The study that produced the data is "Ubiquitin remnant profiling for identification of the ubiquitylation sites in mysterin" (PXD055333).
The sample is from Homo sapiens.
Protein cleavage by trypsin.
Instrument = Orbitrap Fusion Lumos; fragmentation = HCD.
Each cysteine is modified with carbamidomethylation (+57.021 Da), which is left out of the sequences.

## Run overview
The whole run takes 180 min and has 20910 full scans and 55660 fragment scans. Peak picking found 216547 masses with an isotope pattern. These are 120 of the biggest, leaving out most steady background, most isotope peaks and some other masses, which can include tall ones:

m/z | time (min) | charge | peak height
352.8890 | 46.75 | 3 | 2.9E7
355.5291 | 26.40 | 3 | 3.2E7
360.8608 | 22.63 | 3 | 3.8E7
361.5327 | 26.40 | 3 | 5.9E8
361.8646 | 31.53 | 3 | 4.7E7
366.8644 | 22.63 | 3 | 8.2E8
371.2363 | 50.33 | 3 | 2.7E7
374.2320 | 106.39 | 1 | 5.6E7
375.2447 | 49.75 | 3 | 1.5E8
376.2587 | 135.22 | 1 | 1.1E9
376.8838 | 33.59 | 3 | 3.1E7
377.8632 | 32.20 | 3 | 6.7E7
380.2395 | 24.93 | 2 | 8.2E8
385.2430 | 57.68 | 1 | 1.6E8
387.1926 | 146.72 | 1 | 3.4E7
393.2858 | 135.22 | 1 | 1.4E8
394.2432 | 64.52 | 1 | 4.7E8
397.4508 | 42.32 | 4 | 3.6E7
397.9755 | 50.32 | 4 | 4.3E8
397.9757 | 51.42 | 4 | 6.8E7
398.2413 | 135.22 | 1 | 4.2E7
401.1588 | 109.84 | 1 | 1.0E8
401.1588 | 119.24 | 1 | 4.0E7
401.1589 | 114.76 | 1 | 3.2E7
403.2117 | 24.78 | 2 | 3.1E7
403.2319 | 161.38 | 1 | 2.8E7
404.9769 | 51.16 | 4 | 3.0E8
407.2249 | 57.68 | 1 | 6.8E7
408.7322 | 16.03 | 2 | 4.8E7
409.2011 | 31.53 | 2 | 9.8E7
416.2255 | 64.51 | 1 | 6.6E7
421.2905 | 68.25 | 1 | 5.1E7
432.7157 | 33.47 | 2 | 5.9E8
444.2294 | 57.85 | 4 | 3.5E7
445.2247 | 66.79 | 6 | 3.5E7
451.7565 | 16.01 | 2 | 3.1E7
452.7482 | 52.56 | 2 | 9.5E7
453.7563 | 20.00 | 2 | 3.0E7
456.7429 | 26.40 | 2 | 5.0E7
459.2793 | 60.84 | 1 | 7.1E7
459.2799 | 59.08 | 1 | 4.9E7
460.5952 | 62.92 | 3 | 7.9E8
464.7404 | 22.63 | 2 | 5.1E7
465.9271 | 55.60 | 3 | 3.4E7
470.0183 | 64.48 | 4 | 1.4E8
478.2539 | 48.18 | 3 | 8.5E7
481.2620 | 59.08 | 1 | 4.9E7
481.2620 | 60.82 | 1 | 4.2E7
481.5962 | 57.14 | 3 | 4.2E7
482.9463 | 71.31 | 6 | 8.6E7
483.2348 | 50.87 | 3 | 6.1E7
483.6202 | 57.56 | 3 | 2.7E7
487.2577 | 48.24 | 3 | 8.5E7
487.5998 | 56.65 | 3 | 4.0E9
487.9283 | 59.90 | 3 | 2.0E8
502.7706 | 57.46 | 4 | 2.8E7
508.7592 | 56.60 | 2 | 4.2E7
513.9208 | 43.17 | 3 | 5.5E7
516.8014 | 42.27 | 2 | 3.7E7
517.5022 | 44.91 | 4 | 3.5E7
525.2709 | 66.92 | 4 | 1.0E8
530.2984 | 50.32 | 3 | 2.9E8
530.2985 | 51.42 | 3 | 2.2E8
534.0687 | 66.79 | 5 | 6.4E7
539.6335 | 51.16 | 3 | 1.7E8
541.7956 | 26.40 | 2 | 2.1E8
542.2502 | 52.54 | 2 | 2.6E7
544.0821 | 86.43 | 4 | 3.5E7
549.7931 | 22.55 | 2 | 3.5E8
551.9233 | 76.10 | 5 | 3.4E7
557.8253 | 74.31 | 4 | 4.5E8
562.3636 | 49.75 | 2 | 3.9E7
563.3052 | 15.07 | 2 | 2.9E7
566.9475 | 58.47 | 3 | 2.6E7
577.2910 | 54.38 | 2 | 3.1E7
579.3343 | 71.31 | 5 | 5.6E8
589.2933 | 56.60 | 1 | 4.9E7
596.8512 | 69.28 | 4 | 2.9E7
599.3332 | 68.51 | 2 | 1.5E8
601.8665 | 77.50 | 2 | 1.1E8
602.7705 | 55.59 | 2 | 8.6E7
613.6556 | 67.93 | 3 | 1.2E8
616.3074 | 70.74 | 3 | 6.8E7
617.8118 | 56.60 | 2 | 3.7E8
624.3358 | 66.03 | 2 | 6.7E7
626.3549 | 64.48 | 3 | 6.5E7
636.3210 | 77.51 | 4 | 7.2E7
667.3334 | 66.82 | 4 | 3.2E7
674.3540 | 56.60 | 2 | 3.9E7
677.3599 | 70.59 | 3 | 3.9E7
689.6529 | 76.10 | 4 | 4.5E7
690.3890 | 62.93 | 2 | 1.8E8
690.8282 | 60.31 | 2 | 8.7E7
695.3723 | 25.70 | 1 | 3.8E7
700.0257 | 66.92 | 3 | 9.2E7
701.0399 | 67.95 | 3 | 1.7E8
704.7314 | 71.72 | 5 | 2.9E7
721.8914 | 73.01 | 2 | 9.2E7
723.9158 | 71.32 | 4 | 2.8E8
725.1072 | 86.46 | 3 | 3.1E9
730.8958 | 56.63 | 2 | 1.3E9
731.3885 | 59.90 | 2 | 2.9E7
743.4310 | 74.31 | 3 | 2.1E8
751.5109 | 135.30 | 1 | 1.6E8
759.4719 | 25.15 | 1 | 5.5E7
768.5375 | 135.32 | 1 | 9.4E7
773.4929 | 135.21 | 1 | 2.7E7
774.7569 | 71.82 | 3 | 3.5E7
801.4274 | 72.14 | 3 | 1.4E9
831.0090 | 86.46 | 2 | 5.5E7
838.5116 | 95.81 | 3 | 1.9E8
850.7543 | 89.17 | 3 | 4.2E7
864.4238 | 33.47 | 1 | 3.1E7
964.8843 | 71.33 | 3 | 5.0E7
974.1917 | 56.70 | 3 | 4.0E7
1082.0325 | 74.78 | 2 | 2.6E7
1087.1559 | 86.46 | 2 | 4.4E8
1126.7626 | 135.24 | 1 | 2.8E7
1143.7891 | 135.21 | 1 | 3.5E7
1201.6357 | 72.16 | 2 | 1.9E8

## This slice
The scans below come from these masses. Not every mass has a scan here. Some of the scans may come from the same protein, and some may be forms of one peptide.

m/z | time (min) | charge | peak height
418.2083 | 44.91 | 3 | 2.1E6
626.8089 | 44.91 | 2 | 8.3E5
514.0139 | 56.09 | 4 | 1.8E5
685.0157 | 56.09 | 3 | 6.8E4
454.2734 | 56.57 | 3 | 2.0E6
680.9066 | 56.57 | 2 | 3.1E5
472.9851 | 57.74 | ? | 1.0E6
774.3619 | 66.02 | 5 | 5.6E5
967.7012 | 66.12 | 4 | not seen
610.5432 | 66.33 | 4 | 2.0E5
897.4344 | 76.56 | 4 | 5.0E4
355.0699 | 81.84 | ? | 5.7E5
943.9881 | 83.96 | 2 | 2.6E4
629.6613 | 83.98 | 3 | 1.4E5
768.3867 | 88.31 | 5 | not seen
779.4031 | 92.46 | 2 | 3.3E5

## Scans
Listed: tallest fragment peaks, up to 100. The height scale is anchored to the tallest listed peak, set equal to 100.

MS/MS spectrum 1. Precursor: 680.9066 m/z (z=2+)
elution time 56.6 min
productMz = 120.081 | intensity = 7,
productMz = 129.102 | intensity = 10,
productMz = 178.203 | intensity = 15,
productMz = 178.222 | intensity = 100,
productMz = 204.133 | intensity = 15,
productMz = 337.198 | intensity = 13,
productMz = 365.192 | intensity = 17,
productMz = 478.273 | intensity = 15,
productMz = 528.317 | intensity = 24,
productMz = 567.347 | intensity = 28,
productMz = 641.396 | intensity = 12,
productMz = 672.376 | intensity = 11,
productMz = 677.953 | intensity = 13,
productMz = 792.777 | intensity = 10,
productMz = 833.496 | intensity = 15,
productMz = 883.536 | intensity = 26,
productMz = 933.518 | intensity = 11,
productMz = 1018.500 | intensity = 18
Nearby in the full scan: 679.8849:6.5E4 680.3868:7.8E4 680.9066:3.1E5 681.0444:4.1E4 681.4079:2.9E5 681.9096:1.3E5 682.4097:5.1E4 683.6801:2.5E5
Fragment matches:
204.133 y2
528.317 y5
641.396 y6
883.536 y7
567.347 y9++
365.192 b4
478.273 b5
833.496 b7
129.102 y1-H2O
337.198 a4
Likeliest peptide: AGVHIK[GG]LPNLGK
Estimated confidence: 0.99
Protein: Creatine kinase B-type (CKB, P12277)

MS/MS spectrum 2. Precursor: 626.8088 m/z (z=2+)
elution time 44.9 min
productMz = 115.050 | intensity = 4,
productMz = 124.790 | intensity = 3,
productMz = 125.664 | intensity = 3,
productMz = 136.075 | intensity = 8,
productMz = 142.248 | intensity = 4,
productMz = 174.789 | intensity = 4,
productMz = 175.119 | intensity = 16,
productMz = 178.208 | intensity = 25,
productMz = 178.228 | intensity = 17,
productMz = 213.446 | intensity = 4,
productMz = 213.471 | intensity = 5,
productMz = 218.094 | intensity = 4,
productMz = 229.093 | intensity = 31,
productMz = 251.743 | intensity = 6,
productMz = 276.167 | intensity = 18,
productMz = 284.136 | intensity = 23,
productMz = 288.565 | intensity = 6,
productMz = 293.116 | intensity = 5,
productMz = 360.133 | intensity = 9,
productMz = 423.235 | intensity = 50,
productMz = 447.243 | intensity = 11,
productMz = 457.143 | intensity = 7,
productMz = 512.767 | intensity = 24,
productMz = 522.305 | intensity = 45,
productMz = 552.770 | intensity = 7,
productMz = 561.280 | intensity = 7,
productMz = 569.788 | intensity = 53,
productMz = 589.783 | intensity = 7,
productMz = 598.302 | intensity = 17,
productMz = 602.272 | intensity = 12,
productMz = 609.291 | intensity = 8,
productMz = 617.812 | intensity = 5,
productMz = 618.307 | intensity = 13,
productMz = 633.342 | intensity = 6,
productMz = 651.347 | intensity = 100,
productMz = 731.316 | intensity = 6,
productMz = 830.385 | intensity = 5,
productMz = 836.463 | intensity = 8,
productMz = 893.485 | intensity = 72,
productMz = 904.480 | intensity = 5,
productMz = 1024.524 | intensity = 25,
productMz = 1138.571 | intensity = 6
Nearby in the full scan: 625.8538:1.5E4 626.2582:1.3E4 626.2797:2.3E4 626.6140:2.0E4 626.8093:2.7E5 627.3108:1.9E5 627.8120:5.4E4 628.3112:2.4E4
Fragment matches:
175.119 y1
276.167 y2
423.235 y3
522.305 y4
651.347 y5
893.485 y6
447.243 y6++
1024.524 y7
512.767 y7++
1138.571 y8
569.788 y8++
598.302 y9++
115.050 b2
229.093 b3
360.133 b4
602.272 b5
731.316 b6
830.385 b7
633.342 y5-H2O
561.280 y8-NH3++
589.783 y9-NH3++
Likeliest peptide: GGNMK[GG]EVFTR
Estimated confidence: 0.99
Protein: Creatine kinase B-type (CKB, P12277)

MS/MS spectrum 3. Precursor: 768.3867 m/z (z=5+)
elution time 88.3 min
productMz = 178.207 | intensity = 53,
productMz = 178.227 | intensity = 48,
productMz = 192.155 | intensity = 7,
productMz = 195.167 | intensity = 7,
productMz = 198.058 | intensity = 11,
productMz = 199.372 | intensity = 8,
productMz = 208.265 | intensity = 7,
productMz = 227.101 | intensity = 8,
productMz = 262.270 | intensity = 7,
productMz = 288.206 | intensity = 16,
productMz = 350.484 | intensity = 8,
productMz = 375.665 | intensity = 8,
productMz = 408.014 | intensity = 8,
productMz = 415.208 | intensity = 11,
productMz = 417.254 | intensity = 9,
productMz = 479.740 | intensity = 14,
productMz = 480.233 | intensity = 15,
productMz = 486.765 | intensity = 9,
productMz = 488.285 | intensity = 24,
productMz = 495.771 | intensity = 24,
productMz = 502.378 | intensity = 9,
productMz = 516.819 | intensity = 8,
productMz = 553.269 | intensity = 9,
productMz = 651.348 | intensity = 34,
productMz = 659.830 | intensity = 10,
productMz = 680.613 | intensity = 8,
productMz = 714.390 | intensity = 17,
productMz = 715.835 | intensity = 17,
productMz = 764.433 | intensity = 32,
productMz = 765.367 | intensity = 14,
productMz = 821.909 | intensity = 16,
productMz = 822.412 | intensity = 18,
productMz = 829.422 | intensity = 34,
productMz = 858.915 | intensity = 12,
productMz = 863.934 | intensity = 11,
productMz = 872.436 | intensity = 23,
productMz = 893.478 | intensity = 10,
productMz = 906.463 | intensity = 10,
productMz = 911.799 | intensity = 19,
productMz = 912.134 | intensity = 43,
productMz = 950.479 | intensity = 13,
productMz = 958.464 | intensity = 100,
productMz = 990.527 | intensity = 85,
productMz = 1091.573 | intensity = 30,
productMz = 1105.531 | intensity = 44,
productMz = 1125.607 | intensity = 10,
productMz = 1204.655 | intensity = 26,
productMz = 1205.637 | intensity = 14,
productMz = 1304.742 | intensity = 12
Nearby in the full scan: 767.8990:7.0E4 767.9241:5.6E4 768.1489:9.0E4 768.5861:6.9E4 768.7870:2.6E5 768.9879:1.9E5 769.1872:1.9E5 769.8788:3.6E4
Fragment matches:
288.206 y2
488.285 y4
651.348 y5
764.433 y6
893.478 y7
990.527 y8
495.771 y8++
1091.573 y9
1204.655 y10
911.799 y23+++
417.254 b3
714.390 b6
829.422 b7
415.208 b7++
958.464 b8
479.740 b8++
1105.531 b9
553.269 b9++
486.765 y8-H2O++
227.101 int(PE)
912.134 y23+++ M+1
Likeliest peptide: LRFPAEDEFPDLSAHNNHMAK[GG]VLTPELYAELR
Estimated confidence: 0.90
Protein: Creatine kinase B-type (CKB, P12277)

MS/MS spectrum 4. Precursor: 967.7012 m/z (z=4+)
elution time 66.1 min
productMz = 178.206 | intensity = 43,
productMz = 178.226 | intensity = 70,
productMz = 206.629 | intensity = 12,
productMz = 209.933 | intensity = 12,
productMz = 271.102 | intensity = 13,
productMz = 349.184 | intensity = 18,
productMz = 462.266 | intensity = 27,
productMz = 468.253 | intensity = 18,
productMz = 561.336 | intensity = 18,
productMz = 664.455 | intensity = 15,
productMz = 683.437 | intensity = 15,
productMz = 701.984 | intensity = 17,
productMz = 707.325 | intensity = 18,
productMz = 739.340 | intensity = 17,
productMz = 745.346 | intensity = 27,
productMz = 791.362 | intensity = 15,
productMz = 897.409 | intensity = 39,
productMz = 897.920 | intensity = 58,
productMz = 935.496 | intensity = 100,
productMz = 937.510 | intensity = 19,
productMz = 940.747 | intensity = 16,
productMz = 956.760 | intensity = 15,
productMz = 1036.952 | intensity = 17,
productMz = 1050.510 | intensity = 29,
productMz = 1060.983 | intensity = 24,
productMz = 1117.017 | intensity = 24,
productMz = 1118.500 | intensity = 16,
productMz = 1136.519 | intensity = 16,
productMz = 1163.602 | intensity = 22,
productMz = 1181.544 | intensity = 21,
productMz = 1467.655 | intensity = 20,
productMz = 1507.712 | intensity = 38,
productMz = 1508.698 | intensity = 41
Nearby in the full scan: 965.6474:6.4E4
Fragment matches:
349.184 y3
462.266 y4
561.336 y5
935.496 y8
468.253 y8++
1050.510 y9
1163.602 y10
1507.712 y14
897.409 b15++
707.325 b18+++
1117.017 b19++
745.346 y14-H2O++
Likeliest peptide: HGGYKPSDEHK[GG]TDLNPDNLQGGDDLDPNYVLSSR
Estimated confidence: 0.55
Competing matches: HGGYK[GG]PSDEHKTDLNPDNLQGGDDLDPNYVLSSR, 0.35
Protein: Creatine kinase B-type (CKB, P12277)

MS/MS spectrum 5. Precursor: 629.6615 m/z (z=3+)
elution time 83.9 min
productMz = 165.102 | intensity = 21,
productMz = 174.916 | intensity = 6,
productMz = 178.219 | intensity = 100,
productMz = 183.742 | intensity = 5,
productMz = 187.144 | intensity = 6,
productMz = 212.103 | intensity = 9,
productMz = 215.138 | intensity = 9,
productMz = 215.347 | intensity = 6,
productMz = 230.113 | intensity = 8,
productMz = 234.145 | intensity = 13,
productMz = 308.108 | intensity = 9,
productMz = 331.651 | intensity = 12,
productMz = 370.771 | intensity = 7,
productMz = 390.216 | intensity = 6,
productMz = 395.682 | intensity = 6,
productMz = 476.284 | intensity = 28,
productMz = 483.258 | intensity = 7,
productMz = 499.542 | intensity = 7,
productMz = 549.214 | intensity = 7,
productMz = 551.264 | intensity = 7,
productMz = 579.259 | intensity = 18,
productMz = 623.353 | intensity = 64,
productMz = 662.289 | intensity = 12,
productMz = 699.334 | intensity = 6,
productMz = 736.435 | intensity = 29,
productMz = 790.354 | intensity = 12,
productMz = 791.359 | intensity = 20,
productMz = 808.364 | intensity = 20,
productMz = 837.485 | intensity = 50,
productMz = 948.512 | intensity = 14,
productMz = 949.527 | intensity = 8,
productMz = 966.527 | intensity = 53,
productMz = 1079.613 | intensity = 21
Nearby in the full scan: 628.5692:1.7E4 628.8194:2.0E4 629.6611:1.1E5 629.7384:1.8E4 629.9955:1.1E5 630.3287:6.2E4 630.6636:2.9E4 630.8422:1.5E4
Fragment matches:
234.145 y2
476.284 y3
623.353 y4
736.435 y5
837.485 y6
966.527 y7
1079.613 y8
308.108 b2
579.259 b5
808.364 b7
948.512 y7-H2O
790.354 b7-H2O
551.264 a5
187.144 int(LT-CO)
212.103 int(TQ-H2O)
215.138 int(LT)
230.113 int(TQ)
390.216 int(FK[GG])
Likeliest peptide: FCTGLTQIETLFK[GG]SK
Estimated confidence: 0.99
Protein: Creatine kinase B-type (CKB, P12277)

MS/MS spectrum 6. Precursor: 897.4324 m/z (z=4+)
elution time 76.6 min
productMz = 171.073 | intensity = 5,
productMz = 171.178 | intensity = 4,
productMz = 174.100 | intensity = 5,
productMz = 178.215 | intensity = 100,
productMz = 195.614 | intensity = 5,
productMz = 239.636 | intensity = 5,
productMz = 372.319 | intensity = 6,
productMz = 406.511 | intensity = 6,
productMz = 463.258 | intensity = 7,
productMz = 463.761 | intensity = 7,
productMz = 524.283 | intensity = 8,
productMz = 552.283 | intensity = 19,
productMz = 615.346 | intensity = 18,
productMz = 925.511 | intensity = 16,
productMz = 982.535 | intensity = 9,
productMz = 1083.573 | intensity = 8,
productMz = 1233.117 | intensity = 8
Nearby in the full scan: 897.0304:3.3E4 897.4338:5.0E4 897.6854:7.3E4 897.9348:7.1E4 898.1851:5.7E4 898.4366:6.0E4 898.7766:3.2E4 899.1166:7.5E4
Fragment matches:
615.346 y6
925.511 y10
463.258 y10++
982.535 y11
1083.573 y12
463.761 y10++ M+1
Likeliest peptide: SVGDGETVEFDVVEGEK[GG]GAEAANVTGPGGVPVQGSK
Estimated confidence: 0.60
Protein: Y-box-binding protein 1 (YBX1, P67809), if the peptide is right

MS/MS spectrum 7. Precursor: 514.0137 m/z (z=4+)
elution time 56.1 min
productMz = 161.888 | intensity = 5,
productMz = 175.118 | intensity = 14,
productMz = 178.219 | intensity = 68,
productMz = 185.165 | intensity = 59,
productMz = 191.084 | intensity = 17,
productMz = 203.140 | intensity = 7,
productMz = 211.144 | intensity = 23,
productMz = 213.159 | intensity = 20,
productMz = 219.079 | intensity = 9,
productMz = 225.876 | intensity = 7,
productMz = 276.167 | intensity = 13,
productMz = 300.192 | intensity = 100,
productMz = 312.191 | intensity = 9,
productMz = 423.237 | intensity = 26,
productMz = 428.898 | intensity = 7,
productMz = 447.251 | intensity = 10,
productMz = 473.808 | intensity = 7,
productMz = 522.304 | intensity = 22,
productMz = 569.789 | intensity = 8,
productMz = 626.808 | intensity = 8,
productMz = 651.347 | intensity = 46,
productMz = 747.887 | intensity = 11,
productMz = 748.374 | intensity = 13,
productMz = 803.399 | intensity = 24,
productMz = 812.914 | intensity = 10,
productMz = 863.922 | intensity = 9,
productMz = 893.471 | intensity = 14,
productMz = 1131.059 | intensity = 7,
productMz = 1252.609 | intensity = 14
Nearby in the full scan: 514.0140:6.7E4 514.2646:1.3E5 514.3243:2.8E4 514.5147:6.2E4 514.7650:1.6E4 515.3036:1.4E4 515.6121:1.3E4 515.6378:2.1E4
Relative to scan 2, the neutral mass is about 800.42 Da heavier. Shared peaks include scan 2's y1, y2, y3, y4, y5, y6++ and y8++.
Fragment matches:
175.118 y1
276.167 y2
423.237 y3
522.304 y4
651.347 y5
447.251 y6++
569.789 y8++
1252.609 y10
626.808 y10++
747.887 y11++
213.159 b2
300.192 b3
803.399 y12-NH3++
185.165 a2
191.084 int(SM-CO)
219.079 int(SM)
Likeliest peptide: VISMQK[GG]GGNMK[GG]EVFTR
Estimated confidence: 0.90
Protein: Creatine kinase B-type (CKB, P12277)

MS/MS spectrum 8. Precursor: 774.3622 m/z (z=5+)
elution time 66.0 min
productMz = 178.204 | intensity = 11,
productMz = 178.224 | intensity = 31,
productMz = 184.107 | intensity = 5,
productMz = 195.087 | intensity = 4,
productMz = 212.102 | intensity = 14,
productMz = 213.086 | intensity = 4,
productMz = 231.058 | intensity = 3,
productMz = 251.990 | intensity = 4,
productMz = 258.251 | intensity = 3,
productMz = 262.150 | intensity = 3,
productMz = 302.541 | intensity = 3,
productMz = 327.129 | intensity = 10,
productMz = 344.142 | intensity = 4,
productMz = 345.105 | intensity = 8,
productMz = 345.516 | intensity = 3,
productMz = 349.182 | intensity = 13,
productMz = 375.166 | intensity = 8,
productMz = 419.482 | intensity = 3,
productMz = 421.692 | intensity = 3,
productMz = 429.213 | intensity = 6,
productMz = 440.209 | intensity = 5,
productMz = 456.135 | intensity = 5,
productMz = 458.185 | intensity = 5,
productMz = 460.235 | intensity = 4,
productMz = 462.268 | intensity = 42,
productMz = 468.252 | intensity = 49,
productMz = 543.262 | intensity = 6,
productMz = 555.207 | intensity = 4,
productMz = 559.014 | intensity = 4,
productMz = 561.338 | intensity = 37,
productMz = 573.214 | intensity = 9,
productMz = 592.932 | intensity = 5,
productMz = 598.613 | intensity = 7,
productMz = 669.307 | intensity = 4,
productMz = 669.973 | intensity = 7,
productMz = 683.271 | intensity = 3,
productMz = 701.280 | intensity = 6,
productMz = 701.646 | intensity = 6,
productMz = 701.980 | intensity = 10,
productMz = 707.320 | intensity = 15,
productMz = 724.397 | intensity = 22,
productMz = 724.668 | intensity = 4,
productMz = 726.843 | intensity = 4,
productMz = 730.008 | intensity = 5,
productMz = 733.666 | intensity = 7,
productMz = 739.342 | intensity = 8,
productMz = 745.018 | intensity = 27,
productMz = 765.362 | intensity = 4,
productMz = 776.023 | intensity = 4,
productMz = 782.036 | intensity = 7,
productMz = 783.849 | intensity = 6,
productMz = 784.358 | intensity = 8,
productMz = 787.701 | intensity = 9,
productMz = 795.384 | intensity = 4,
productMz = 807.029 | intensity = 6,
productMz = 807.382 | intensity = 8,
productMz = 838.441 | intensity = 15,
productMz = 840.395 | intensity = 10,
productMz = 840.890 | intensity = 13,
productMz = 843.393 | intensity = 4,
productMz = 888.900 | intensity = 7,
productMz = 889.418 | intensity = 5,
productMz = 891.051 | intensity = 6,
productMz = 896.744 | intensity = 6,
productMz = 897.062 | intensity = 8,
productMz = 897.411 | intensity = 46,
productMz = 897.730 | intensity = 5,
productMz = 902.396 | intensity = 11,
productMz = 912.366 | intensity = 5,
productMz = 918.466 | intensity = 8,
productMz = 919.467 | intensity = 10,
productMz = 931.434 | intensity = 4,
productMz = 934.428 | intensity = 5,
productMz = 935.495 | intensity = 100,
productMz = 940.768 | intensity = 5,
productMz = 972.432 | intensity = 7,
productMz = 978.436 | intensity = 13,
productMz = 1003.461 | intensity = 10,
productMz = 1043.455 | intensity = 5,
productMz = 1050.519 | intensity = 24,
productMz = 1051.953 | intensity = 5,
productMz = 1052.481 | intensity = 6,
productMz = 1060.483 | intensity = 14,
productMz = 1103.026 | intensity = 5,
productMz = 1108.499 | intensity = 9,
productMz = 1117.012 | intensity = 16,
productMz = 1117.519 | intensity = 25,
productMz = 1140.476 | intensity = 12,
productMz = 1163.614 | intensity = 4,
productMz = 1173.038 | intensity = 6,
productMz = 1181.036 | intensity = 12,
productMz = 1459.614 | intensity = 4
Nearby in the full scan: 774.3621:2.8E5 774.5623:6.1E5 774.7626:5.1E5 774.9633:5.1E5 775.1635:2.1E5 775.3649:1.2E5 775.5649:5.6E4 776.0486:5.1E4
Fragment matches:
262.150 y2
349.182 y3
462.268 y4
561.338 y5
724.397 y6
838.441 y7
935.495 y8
468.252 y8++
1050.519 y9
1163.614 y10
195.087 b2
543.262 b5
421.692 b8++
1108.499 b10
783.849 b13++
840.395 b14++
897.411 b15++
598.613 b15+++
1003.461 b17++
669.307 b17+++
1060.483 b18++
707.320 b18+++
1117.012 b19++
745.018 b19+++
1181.036 b20++
787.701 b20+++
902.396 b24+++
978.436 b26+++
918.466 y8-NH3
888.900 b15-NH3++
1051.953 b18-NH3++
184.107 int(NP-CO)
212.102 int(NP)
213.086 int(PD)
327.129 int(NPD)
345.105 int(GGDD)
375.166 int(PNY)
840.890 b14++ M+1
1117.519 b19++ M+1
Likeliest peptide: HGGYKPSDEHK[GG]TDLNPDNLQGGDDLDPNYVLSSR
Estimated confidence: 0.98
Protein: Creatine kinase B-type (CKB, P12277)

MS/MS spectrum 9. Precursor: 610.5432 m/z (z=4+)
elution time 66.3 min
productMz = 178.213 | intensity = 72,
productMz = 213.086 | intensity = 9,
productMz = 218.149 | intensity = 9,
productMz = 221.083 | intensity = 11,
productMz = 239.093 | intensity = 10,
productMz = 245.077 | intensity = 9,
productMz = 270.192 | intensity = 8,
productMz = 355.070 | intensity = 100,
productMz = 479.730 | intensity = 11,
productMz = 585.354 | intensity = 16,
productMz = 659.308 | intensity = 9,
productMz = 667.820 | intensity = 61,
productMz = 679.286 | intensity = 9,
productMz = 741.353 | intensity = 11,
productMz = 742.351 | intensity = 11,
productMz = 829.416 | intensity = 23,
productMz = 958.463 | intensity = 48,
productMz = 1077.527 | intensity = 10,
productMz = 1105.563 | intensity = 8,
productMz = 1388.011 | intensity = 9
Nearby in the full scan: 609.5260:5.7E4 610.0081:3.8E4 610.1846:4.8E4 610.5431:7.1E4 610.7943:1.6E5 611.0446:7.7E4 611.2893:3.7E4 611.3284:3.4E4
Relative to scan 3, the neutral mass is about 1398.75 Da lighter. Recurring here: that scan's b7, b8 and b8++.
Fragment matches:
218.149 y2
667.820 y12++
741.353 y13++
270.192 b2
585.354 b5
829.416 b7
958.463 b8
479.730 b8++
659.308 b11++
213.086 int(PD)
245.077 int(ED)
Likeliest peptide: LRFPAEDEFPDLSAHNNHMAK
Estimated confidence: 0.90
Protein: Creatine kinase B-type (CKB, P12277)

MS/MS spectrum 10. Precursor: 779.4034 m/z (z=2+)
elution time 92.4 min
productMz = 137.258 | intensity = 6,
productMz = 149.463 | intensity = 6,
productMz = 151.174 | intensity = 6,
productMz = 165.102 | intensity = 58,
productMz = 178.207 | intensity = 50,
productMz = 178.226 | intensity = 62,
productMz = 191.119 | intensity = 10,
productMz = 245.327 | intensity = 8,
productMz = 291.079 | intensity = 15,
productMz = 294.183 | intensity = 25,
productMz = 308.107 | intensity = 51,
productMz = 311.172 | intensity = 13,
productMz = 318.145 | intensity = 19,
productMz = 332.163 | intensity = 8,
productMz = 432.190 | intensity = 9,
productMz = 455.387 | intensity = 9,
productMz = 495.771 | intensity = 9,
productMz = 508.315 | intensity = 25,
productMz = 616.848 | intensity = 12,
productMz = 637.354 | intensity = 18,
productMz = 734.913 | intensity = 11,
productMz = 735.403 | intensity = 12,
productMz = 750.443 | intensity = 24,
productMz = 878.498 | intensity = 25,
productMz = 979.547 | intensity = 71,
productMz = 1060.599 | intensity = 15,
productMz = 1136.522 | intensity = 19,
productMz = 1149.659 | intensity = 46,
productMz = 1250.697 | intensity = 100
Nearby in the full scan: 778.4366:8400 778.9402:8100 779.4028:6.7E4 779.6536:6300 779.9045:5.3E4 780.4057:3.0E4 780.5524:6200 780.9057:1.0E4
Relative to scan 5, this peptide measures about 329.17 Da lighter. The peaks in common include that scan's b2. Moved by the same mass: that scan's y4 to 294.183 (y2 here), y6 to 508.315 (y4 here), y7 to 637.354 (y5 here), y8 to 750.443 (y6 here).
Fragment matches:
294.183 y2
508.315 y4
637.354 y5
750.443 y6
878.498 y7
979.547 y8
1149.659 y10
1250.697 y11
308.107 b2
616.848 y11-H2O++
432.190 int(CTGL)
Likeliest peptide: FCTGLTQIETLFK
Estimated confidence: 0.99
Protein: Creatine kinase B-type (CKB, P12277)

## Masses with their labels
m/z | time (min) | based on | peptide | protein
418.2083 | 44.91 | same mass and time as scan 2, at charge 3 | GGNMK[GG]EVFTR | CKB
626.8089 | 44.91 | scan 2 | GGNMK[GG]EVFTR | CKB
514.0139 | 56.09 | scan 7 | VISMQK[GG]GGNMK[GG]EVFTR | CKB
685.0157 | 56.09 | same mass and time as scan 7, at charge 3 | VISMQK[GG]GGNMK[GG]EVFTR | CKB
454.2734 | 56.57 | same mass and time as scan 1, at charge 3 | AGVHIK[GG]LPNLGK | CKB
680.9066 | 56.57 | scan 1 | AGVHIK[GG]LPNLGK | CKB
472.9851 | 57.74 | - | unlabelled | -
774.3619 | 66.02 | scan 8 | HGGYKPSDEHK[GG]TDLNPDNLQGGDDLDPNYVLSSR | CKB
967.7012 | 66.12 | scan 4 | HGGYKPSDEHK[GG]TDLNPDNLQGGDDLDPNYVLSSR (site uncertain) | CKB
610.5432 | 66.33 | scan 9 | LRFPAEDEFPDLSAHNNHMAK | CKB
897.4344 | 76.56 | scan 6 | SVGDGETVEFDVVEGEK[GG]GAEAANVTGPGGVPVQGSK (uncertain) | YBX1, if the peptide is right
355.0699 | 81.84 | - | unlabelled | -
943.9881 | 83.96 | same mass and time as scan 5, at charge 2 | FCTGLTQIETLFK[GG]SK | CKB
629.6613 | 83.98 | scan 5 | FCTGLTQIETLFK[GG]SK | CKB
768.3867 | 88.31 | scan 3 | LRFPAEDEFPDLSAHNNHMAK[GG]VLTPELYAELR | CKB
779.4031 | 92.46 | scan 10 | FCTGLTQIETLFK | CKB

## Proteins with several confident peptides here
- Scans 1, 2, 3, 4, 5, 7, 8, 9 and 10: 8 peptides of Creatine kinase B-type (CKB, P12277). These scans cover residues 12-43, 97-130, 237-267 and 293-304 of its 381 residues.